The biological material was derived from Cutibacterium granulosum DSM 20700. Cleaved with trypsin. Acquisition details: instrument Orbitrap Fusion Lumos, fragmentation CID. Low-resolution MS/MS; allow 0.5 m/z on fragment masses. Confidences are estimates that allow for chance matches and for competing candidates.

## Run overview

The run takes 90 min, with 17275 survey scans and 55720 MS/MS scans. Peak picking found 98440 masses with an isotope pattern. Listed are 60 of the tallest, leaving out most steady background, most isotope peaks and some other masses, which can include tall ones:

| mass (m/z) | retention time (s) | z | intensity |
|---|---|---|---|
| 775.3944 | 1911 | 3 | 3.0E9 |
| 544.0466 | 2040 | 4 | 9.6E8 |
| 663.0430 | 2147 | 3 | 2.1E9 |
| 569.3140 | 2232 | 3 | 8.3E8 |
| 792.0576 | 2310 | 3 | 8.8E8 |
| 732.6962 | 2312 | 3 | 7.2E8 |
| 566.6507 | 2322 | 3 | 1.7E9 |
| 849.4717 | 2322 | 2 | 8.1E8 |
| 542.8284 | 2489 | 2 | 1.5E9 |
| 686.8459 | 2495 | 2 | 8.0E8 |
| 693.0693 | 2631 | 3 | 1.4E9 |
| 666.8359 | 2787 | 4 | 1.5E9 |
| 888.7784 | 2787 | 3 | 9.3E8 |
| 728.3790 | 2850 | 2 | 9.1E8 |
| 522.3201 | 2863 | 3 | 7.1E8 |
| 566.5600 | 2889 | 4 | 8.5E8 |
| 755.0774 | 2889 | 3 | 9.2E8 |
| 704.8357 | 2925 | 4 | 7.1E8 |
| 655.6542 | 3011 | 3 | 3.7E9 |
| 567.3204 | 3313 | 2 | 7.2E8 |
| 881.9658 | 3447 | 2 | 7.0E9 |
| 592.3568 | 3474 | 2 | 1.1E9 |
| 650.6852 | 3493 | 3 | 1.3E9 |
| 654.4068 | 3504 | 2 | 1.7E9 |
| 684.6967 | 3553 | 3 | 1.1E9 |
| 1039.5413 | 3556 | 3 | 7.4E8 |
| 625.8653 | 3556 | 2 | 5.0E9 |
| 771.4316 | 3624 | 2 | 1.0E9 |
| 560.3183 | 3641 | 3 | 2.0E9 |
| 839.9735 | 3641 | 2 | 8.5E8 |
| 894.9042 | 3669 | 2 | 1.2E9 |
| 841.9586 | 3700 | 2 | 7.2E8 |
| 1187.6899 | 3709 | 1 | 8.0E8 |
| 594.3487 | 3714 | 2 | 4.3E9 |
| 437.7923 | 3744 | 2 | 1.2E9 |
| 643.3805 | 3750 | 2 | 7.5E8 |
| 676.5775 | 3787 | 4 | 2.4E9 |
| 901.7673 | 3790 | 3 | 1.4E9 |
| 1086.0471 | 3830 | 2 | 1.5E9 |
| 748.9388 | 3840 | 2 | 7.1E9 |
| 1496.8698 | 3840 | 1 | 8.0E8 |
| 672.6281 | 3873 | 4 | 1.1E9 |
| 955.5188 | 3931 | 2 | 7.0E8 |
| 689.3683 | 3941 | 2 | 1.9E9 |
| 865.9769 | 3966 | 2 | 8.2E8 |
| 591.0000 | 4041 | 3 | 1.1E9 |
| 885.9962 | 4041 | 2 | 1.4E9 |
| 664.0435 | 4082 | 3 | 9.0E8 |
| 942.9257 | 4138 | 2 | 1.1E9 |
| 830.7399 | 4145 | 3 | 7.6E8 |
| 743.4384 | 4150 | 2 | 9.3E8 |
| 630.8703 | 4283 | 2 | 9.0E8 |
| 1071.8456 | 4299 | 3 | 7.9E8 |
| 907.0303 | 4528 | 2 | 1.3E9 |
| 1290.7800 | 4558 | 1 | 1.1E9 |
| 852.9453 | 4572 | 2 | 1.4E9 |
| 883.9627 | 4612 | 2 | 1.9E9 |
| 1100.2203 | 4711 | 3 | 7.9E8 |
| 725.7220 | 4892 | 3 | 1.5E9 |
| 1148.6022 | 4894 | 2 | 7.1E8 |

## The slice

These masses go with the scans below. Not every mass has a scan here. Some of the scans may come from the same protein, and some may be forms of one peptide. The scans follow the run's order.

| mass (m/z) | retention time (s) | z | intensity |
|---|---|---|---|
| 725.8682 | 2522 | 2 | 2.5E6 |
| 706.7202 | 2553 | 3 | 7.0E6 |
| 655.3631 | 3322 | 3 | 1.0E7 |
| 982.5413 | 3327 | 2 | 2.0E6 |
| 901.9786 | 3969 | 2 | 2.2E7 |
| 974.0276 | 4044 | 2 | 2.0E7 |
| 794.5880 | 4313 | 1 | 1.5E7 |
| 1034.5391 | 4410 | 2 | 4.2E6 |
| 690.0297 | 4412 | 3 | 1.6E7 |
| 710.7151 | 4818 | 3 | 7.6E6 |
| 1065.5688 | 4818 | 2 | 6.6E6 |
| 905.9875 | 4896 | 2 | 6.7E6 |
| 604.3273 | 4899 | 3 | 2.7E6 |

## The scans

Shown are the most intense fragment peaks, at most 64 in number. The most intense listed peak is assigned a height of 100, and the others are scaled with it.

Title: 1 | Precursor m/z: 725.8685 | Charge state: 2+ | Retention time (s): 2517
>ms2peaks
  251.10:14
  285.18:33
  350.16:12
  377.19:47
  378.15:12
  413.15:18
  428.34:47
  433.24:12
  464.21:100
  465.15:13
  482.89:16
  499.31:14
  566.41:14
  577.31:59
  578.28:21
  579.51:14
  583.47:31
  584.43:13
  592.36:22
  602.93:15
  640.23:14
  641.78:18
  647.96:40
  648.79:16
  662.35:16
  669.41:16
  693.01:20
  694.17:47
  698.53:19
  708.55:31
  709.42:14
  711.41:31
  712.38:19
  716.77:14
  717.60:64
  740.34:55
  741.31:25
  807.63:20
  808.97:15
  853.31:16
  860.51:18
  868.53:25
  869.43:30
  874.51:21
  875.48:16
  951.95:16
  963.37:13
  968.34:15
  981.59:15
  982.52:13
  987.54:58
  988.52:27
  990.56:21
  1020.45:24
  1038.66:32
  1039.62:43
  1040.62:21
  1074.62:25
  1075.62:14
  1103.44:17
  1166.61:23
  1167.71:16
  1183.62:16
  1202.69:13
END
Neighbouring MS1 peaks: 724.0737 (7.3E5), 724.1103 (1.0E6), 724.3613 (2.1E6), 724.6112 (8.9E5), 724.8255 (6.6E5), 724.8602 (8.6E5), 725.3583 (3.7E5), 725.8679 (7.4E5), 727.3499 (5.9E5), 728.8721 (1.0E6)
Top hit: GVQQGLQYLSSDR
Assignment confidence: confident, 99%
Protein: Elongation factor 4 (lepA, U1FA64)
Matched peaks: 464.21 = y_4 | 577.31 = y_5 | 987.54 = b_9 | 740.34 = y_6 | 377.19 = y_3 | 647.96 = y_11^2+ | 285.18 = b_3 | 1038.66 = y_9 | 583.47 = b_6 | 711.41 = b_7 | 988.52 = b_9 M+1 | 1074.62 = b_10 | 868.53 = y_7 | 741.31 = y_6 M+1 | 1166.61 = y_10 | 578.28 = y_5 M+1 | 874.51 = b_8 | 712.38 = b_7 M+1 | 413.15 = b_4 | 1167.71 = y_10 M+1 | 981.59 = y_8 | 1075.62 = b_10 M+1 | 566.41 = b_6-NH3 | 716.77 = precursor-H2O^2+ | 584.43 = b_6 M+1 | 465.15 = y_4 M+1 | 378.15 = y_3 M+1

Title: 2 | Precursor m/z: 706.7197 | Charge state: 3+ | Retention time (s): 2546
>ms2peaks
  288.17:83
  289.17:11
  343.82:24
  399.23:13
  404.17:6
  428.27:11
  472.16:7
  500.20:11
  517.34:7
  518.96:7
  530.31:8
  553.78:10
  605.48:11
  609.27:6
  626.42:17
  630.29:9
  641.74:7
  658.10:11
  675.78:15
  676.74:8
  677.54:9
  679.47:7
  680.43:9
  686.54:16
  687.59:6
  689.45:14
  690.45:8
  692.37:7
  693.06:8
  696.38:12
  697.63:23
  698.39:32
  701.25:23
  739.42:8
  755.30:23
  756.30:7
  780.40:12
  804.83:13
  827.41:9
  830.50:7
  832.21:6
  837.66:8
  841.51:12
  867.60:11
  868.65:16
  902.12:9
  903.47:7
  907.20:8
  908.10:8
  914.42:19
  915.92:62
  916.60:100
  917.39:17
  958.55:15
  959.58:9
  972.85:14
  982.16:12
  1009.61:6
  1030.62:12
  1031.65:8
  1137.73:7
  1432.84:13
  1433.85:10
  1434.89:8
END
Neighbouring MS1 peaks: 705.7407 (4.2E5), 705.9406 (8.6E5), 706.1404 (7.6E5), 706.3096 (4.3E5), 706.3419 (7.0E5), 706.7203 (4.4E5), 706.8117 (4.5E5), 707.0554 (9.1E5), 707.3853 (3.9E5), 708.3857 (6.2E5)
Top hit: RGVQQGLQYLSSDRIEIR
Assignment confidence: confident, 99%
Protein: Elongation factor 4 (lepA, U1FA64)
Matched peaks: 288.17 = y_2 | 915.92 = b_16^2+ | 343.82 = y_5^2+ | 626.42 = b_6 or y_10^2+ | 686.54 = y_5 | 958.55 = y_8-NH3 | 972.85 = b_17^2+ or y_17-H2O^2+ | 1432.84 = b_13 | 399.23 = y_3-H2O | 1030.62 = b_9 | 867.60 = b_8 | 1433.85 = b_13 M+1 | 959.58 = y_8-NH3 M+1 | 739.42 = b_7 | 1031.65 = b_9 M+1 | 530.31 = y_4 | 907.20 = b_16-H2O^2+ | 903.47 = y_15^2+ | 517.34 = y_13^3+ | 830.50 = y_14-H2O^2+ | 687.59 = y_5 M+1

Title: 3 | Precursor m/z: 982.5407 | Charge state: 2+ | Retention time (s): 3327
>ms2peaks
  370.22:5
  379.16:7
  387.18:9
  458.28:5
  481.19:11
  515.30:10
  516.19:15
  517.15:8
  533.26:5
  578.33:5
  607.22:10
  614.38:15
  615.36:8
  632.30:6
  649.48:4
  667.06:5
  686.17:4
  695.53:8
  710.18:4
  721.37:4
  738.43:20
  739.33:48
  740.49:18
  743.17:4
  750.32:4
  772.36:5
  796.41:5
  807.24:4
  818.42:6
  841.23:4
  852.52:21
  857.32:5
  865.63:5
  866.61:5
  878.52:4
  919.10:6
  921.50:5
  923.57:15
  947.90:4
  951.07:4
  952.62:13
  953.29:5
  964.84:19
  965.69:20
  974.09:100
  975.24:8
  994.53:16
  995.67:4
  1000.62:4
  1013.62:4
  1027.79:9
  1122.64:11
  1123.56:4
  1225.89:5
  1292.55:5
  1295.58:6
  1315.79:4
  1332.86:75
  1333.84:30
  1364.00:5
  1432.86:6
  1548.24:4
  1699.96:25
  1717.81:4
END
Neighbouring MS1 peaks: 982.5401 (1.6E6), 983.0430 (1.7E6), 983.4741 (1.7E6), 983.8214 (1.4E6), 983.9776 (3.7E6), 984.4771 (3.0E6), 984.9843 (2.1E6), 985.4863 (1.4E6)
Top hit: QQFEVPIQAAIGSHVIAR
Assignment confidence: probable, 90%
Protein: Elongation factor 4 (lepA, U1FA64)
Matched peaks: 1332.86 = y_13 | 739.33 = y_7 | 1333.84 = y_13 M+1 | 852.52 = y_8 | 740.49 = y_7 M+1 | 994.53 = y_10 | 516.19 = b_4-NH3 | 614.38 = b_5-H2O | 923.57 = y_9 | 952.62 = b_8-H2O | 1122.64 = y_11 | 515.30 = b_4-H2O | 387.18 = b_3-NH3 | 632.30 = b_5 | 667.06 = y_13^2+ | 458.28 = y_4 | 578.33 = y_5-NH3 | 533.26 = b_4 | 1123.56 = y_11 M+1 | 995.67 = y_10 M+1 | 1013.62 = a_9 | 1315.79 = y_13-NH3 | 721.37 = y_7-H2O

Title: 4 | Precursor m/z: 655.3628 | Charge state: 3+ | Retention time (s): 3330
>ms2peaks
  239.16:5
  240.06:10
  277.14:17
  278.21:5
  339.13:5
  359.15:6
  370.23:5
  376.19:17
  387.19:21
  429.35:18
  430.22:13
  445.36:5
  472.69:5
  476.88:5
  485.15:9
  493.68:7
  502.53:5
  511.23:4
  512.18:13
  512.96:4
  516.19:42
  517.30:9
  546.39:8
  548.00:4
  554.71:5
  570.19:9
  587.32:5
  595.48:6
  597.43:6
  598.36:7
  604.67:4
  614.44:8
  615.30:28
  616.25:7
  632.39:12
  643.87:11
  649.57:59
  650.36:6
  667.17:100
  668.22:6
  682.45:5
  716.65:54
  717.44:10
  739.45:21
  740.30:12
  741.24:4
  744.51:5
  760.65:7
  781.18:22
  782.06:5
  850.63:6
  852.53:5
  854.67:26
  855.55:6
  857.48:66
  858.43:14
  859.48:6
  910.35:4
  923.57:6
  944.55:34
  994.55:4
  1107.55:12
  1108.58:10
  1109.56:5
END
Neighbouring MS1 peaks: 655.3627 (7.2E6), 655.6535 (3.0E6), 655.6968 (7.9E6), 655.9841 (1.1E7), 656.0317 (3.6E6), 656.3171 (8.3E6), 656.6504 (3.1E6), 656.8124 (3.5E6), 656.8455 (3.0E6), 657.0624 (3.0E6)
The same neutral mass as scan 3, at another charge and at about the same time. Shared peaks include scan 3's b_5, y_7, y_8, y_9, y_10 and y_13^2+.
Top hit: QQFEVPIQAAIGSHVIAR
Assignment confidence: confident, 99%
Protein: Elongation factor 4 (lepA, U1FA64)
Matched peaks: 667.17 = y_13^2+ | 649.57 = precursor-H2O^3+ | 716.65 = y_14^2+ | 516.19 = b_4-NH3 | 615.30 = b_5-NH3 | 854.67 = y_16^2+ | 781.18 = y_15^2+ | 739.45 = y_7 | 387.19 = b_3-NH3 | 376.19 = a_3 | 512.18 = b_9-H2O^2+ | 632.39 = b_5 | 740.30 = y_7 M+1 | 240.06 = b_2-NH3 | 517.30 = b_4-NH3 M+1 | 570.19 = y_16^3+ | 616.25 = b_5-NH3 M+1 | 359.15 = y_3 | 923.57 = y_9 | 595.48 = y_5 | 852.53 = y_8 | 682.45 = y_6 | 370.23 = y_7^2+ | 239.16 = b_2-H2O | 994.55 = y_10

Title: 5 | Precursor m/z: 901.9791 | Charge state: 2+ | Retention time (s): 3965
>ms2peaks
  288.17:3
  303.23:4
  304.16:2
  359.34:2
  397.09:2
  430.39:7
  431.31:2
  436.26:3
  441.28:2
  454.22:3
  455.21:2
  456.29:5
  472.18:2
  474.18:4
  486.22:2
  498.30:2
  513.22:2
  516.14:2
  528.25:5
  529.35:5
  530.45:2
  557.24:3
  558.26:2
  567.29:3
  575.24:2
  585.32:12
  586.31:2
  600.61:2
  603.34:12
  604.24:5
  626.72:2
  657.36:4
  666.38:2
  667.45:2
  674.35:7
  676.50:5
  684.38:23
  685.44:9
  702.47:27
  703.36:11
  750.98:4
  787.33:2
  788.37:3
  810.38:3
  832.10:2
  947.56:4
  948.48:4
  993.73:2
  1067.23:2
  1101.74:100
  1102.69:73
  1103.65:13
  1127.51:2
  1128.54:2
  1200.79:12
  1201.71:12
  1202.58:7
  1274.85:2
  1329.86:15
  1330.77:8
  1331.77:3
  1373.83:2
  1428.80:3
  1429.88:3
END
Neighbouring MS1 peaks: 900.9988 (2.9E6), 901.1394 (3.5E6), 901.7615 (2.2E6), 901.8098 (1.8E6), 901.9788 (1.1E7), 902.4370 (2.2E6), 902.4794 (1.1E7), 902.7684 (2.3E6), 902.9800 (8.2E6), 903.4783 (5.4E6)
Top hit: MVGSVEVPQEAFVAALR
Assignment confidence: confident, 99%
Protein: Elongation factor 4 (lepA, U1FA64)
Matched peaks: 1101.74 = y_10 | 1102.69 = y_10 M+1 | 702.47 = b_7 | 684.38 = b_7-H2O | 1329.86 = y_12 | 1200.79 = y_11 | 603.34 = b_6 | 1201.71 = y_11 M+1 | 585.32 = b_6-H2O | 703.36 = b_7 M+1 | 685.44 = b_7-H2O M+1 | 1330.77 = y_12 M+1 | 430.39 = y_4 | 529.35 = y_5 | 456.29 = b_5-H2O | 676.50 = y_6 | 604.24 = b_6 M+1 | 1428.80 = y_13 | 359.34 = y_3 | 1274.85 = b_12 | 1373.83 = b_13 | 586.31 = b_6-H2O M+1 | 530.45 = y_5 M+1 | 431.31 = y_4 M+1

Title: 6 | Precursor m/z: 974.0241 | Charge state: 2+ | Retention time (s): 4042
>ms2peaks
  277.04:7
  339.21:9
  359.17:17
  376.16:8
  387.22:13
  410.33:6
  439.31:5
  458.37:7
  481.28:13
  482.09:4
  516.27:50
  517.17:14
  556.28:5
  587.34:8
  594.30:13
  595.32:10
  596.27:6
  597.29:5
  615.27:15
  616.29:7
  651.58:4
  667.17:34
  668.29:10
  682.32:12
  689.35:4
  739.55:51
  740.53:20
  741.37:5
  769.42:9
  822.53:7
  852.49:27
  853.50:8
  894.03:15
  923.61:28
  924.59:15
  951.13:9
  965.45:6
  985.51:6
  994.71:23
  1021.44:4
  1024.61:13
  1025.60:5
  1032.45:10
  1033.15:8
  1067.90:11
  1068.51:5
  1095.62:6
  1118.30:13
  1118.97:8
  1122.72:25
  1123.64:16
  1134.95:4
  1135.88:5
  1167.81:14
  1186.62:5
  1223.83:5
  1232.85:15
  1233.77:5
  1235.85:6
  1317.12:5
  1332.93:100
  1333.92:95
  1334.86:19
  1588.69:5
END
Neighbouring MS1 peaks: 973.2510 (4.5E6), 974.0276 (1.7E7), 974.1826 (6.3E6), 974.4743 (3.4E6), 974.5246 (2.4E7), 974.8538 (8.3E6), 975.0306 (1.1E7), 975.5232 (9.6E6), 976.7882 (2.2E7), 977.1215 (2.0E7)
Relative to scan 4, this peptide measures about 17.03 Da lighter. Recurring here: scan 4's y_6, y_7, y_8, y_9, y_10 and y_13^2+. Shifted by that mass: that scan's b_5 to 615.27.
Top hit: [Gln->pyro-Glu]-QQFEVPIQAAIGSHVIAR
Assignment confidence: confident, 99%
Protein: Elongation factor 4 (lepA, U1FA64)
Matched peaks: 1332.93 = y_13 | 1333.92 = y_13 M+1 | 739.55 = y_7 | 516.27 = b_4 | 667.17 = y_13^2+ | 923.61 = y_9 | 852.49 = y_8 | 1122.72 = y_11 | 994.71 = y_10 | 740.53 = y_7 M+1 | 359.17 = y_3 or a_3 | 1123.64 = y_11 M+1 | 924.59 = y_9 M+1 | 615.27 = b_5 | 517.17 = b_4 M+1 | 387.22 = b_3 | 1024.61 = b_9 | 682.32 = y_6 | 853.50 = y_8 M+1 | 587.34 = a_5 | 458.37 = y_4 | 616.29 = b_5 M+1 | 1095.62 = b_10 | 1235.85 = y_12 | 1025.60 = b_9 M+1 | 1588.69 = b_15

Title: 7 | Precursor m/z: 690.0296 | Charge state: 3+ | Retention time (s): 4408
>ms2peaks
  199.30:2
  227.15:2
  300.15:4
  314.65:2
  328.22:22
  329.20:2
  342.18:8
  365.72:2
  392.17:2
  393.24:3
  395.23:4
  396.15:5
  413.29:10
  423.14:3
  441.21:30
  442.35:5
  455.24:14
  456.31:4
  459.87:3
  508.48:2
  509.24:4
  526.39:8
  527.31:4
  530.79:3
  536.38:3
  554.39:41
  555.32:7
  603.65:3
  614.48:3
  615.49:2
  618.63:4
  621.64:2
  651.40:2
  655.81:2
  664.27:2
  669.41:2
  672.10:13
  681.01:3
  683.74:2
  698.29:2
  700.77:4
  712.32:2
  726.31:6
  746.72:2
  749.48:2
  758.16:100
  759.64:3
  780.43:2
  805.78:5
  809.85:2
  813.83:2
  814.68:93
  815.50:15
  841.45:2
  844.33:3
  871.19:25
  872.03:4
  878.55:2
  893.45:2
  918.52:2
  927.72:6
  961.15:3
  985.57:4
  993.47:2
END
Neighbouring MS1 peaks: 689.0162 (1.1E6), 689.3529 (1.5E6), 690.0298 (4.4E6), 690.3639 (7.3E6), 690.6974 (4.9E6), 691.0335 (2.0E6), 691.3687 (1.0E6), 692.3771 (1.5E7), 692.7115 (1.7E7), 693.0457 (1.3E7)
Top hit: VDILLN[Deamidated]GDPVDAFSSIVHR
Assignment confidence: probable, 95%
Protein: Elongation factor 4 (lepA, U1FA64)
Matched peaks: 758.16 = y_14^2+ | 814.68 = y_15^2+ | 554.39 = b_5 | 441.21 = b_4 | 871.19 = y_16^2+ | 328.22 = b_3 | 672.10 = y_12^2+ | 413.29 = a_4 | 555.32 = b_5 M+1 | 726.31 = b_7 | 927.72 = y_17^2+ | 442.35 = b_4 M+1 | 300.15 = a_3 | 536.38 = b_5-H2O | 614.48 = y_11^2+ | 393.24 = y_3-H2O | 841.45 = b_8

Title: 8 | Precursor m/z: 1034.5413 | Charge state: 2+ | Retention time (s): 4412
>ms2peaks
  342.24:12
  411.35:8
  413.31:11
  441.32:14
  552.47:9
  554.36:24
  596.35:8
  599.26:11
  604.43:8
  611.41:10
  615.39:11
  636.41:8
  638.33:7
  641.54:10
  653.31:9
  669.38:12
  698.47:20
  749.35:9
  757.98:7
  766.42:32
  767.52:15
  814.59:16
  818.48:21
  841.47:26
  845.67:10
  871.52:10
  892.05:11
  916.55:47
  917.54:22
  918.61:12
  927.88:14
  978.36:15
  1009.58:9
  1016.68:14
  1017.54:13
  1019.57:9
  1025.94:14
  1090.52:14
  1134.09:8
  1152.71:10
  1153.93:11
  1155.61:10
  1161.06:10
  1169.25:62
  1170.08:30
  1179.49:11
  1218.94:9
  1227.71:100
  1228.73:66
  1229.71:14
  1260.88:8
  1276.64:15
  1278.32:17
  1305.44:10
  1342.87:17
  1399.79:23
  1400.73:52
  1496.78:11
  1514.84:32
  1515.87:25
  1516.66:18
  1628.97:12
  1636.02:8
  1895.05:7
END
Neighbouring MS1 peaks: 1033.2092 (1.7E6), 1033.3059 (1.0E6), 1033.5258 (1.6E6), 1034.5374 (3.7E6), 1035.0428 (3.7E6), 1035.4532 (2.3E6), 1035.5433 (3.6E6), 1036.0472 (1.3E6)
Same neutral mass as scan 7, at another charge and at about the same time. Recurring here: scan 7's b_4, b_5, b_8, y_14^2+, y_15^2+ and y_17^2+.
Top hit: VDILLN[Deamidated]GDPVDAFSSIVHR
Assignment confidence: confident, 98%
Protein: Elongation factor 4 (lepA, U1FA64)
Matched peaks: 1227.71 = y_11 | 1228.73 = y_11 M+1 | 916.55 = y_8 | 1514.84 = y_14 | 841.47 = b_8 | 1515.87 = y_14 M+1 | 554.36 = b_5 | 1399.79 = y_13 | 917.54 = y_8 M+1 | 698.47 = y_6 | 1342.87 = y_12 | 814.59 = y_15^2+ | 441.32 = b_4 | 927.88 = y_17^2+ | 669.38 = b_6 | 413.31 = a_4 | 1496.78 = y_14-H2O | 611.41 = y_5 | 1152.71 = b_11 | 845.67 = y_7 | 1019.57 = b_10-H2O | 1009.58 = a_10 | 411.35 = y_3 | 757.98 = y_14^2+

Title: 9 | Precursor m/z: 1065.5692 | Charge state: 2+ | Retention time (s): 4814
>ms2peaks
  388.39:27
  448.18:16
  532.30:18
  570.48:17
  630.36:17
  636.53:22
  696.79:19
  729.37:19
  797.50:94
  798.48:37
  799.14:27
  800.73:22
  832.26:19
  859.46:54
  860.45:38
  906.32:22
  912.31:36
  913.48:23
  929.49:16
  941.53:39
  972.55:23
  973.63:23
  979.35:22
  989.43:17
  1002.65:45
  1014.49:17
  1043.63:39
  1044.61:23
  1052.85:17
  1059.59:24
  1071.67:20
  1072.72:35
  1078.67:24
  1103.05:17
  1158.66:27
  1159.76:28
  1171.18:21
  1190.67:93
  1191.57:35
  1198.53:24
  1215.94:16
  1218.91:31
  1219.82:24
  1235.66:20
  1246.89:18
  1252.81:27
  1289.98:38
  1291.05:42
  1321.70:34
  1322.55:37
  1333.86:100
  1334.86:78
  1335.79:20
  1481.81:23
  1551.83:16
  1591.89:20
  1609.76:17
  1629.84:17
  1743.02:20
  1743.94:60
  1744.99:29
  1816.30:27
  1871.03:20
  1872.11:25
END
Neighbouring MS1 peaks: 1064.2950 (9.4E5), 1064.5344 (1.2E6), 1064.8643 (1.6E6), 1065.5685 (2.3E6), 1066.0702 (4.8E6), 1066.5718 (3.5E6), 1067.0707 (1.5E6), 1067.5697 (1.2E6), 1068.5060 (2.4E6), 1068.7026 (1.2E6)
Top hit: YRLPLSEIVFDFFDQLK
Assignment confidence: confident, 99%
Protein: Elongation factor 4 (lepA, U1FA64)
Matched peaks: 1333.86 = b_11 | 797.50 = y_6 | 1334.86 = b_11 M+1 | 859.46 = b_7 | 860.45 = b_7 M+1 | 798.48 = y_6 M+1 | 912.31 = y_7 | 1218.91 = b_10 | 388.39 = y_3 | 1158.66 = y_9 | 1872.11 = b_15 M+1 | 1059.59 = y_8 | 1219.82 = b_10 M+1 | 972.55 = b_8 | 913.48 = y_7 M+1 | 906.32 = y_15^2+ | 636.53 = y_10^2+ | 1071.67 = b_9 | 1743.02 = b_14 | 1871.03 = b_15 | 1609.76 = b_13-H2O

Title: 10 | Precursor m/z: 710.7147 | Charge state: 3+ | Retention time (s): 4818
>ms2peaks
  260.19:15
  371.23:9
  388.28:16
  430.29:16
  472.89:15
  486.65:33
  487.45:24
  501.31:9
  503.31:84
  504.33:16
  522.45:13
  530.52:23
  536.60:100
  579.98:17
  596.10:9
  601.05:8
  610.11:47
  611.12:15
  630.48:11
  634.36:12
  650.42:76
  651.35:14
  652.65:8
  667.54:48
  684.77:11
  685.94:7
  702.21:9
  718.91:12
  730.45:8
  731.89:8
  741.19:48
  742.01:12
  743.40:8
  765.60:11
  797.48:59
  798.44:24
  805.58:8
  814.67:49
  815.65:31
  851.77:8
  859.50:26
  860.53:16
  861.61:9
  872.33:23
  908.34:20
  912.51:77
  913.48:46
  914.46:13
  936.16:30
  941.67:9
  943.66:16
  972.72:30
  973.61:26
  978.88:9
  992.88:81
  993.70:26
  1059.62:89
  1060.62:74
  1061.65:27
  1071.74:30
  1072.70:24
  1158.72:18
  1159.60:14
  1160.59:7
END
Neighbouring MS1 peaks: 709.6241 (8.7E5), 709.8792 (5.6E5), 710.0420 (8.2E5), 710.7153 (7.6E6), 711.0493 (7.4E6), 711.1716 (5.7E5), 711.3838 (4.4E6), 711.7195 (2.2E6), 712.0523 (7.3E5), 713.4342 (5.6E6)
The same neutral mass as scan 9, in a different charge state and at about the same time. Shared peaks include scan 9's b_7, b_8, b_9, y_3, y_6, y_7, y_8 and y_9.
Top hit: YRLPLSEIVFDFFDQLK
Assignment confidence: confident, 99%
Protein: Elongation factor 4 (lepA, U1FA64)
Matched peaks: 536.60 = b_9^2+ | 1059.62 = y_8 | 503.31 = y_4 | 992.88 = b_16^2+ | 912.51 = y_7 | 650.42 = y_5 | 1060.62 = y_8 M+1 | 797.48 = y_6 | 814.67 = b_13^2+ | 741.19 = b_12^2+ | 667.54 = b_11^2+ | 610.11 = b_10^2+ | 913.48 = y_7 M+1 | 486.65 = b_8^2+ | 972.72 = b_8 | 936.16 = b_15^2+ | 1071.74 = b_9 | 859.50 = b_7 | 1072.70 = b_9 M+1 | 798.44 = y_6 M+1 | 872.33 = b_14^2+ | 530.52 = y_8^2+ or b_4 | 1158.72 = y_9 | 579.98 = y_9^2+ | 430.29 = b_7^2+ | 388.28 = y_3 | 860.53 = b_7 M+1 | 504.33 = y_4 M+1 | 260.19 = y_2 | 1159.60 = y_9 M+1 | 651.35 = y_5 M+1 | 730.45 = b_6 | 805.58 = b_13-H2O^2+ | 601.05 = b_10-H2O^2+ | 731.89 = b_12-H2O^2+

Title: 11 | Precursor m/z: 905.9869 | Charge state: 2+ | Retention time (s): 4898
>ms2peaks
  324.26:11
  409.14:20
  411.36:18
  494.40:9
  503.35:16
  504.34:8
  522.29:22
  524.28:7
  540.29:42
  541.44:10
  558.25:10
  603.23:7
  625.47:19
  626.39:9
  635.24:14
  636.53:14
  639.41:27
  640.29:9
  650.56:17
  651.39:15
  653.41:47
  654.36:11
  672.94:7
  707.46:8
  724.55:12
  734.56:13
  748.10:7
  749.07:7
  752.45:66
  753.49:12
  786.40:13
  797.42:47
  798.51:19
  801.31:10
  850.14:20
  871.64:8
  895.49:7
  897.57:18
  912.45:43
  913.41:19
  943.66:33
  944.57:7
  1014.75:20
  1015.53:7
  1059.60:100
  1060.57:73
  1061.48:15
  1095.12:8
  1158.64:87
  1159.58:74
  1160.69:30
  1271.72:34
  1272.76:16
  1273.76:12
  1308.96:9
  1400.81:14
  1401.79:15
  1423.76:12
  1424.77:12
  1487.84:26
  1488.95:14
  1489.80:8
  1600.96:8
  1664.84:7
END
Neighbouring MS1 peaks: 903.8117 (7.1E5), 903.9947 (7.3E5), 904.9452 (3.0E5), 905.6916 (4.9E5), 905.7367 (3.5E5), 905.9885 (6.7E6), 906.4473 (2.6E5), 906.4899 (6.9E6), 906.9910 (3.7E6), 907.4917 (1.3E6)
Compared with scan 10, this peptide measures about 319.16 Da lighter. The peaks in common include that scan's y_4, y_5, y_6, y_7, y_8 and y_9. Moved by the same mass: that scan's b_6 to 411.36 (b_4 here), b_7 to 540.29 (b_5 here), b_8 to 653.41 (b_6 here), b_9 to 752.45 (b_7 here).
Top hit: LPLSEIVFDFFDQLK
Assignment confidence: confident, 99%
Protein: Elongation factor 4 (lepA, U1FA64)
Matched peaks: 1059.60 = y_8 | 1158.64 = y_9 | 1159.58 = y_9 M+1 | 1060.57 = y_8 M+1 | 752.45 = b_7 | 797.42 = y_6 | 653.41 = b_6 | 912.45 = y_7 | 540.29 = b_5 | 1271.72 = y_10 | 1487.84 = y_12 | 522.29 = b_5-H2O | 1014.75 = b_9 | 625.47 = a_6 | 798.51 = y_6 M+1 | 913.41 = y_7 M+1 | 411.36 = b_4 | 650.56 = y_5 | 503.35 = y_4 | 1272.76 = y_10 M+1 | 1401.79 = y_11 M+1 | 636.53 = y_10^2+ | 1400.81 = y_11 | 1488.95 = y_12 M+1 | 734.56 = b_7-H2O | 724.55 = a_7 | 1424.77 = b_12 M+1 | 1423.76 = b_12 | 753.49 = b_7 M+1 | 654.36 = b_6 M+1 | 324.26 = b_3 | 541.44 = b_5 M+1 | 801.31 = y_13^2+ | 1600.96 = y_13 | 895.49 = y_7-NH3 | 1664.84 = b_14

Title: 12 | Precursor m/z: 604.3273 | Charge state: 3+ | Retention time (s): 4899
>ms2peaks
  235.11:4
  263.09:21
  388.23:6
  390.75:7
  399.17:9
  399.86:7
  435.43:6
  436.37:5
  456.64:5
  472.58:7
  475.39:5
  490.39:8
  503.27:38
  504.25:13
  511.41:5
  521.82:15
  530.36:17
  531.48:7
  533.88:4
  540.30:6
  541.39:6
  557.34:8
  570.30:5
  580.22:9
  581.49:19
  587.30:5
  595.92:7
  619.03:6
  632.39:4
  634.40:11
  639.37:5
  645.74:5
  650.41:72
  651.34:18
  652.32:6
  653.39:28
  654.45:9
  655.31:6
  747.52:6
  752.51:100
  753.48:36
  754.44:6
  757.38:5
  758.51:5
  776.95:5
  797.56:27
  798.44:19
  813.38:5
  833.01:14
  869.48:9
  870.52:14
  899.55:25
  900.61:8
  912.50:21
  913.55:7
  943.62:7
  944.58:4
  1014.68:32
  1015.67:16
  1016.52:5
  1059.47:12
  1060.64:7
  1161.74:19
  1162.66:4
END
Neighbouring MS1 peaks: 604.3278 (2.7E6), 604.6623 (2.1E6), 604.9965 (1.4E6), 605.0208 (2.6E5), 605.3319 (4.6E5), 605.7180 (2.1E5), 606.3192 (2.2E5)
The same neutral mass as scan 11, in a different charge state and at about the same time. Recurring here: that scan's b_6, b_7, b_9, y_4, y_5, y_6, y_7 and y_8.
Top hit: LPLSEIVFDFFDQLK
Assignment confidence: confident, 99%
Protein: Elongation factor 4 (lepA, U1FA64)
Matched peaks: 752.51 = b_7 | 650.41 = y_5 | 503.27 = y_4 | 753.48 = b_7 M+1 | 1014.68 = b_9 | 653.39 = b_6 | 797.56 = y_6 | 899.55 = b_8 | 912.50 = y_7 | 1161.74 = b_10 | 581.49 = b_10^2+ | 651.34 = y_5 M+1 | 530.36 = y_8^2+ | 1015.67 = b_9 M+1 | 833.01 = b_14^2+ | 504.25 = y_4 M+1 | 1059.47 = y_8 | 399.17 = y_6^2+ | 654.45 = b_6 M+1 | 580.22 = y_9^2+ | 900.61 = b_8 M+1 | 1060.64 = y_8 M+1 | 913.55 = y_7 M+1 | 540.30 = b_5 | 388.23 = y_3 | 1162.66 = b_10 M+1 | 632.39 = y_5-H2O

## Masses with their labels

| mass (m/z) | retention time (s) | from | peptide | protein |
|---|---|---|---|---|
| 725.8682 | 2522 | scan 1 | GVQQGLQYLSSDR | lepA |
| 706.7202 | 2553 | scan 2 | RGVQQGLQYLSSDRIEIR | lepA |
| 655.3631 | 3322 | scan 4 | QQFEVPIQAAIGSHVIAR | lepA |
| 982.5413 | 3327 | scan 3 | QQFEVPIQAAIGSHVIAR | lepA |
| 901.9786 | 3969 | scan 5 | MVGSVEVPQEAFVAALR | lepA |
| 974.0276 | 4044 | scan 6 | [Gln->pyro-Glu]-QQFEVPIQAAIGSHVIAR | lepA |
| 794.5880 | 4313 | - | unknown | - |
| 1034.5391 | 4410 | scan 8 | VDILLN[Deamidated]GDPVDAFSSIVHR | lepA |
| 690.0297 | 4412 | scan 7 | VDILLN[Deamidated]GDPVDAFSSIVHR | lepA |
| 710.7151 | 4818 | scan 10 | YRLPLSEIVFDFFDQLK | lepA |
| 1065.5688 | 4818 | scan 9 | YRLPLSEIVFDFFDQLK | lepA |
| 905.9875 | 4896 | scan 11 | LPLSEIVFDFFDQLK | lepA |
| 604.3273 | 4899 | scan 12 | LPLSEIVFDFFDQLK | lepA |

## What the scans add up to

- Scans 1, 2, 3, 4, 5, 6, 7, 8, 9, 10, 11 and 12: 7 peptides of Elongation factor 4 (lepA, U1FA64). These scans cover residues 437-471, 495-513, 534-551 and 589-605 of its 613 residues.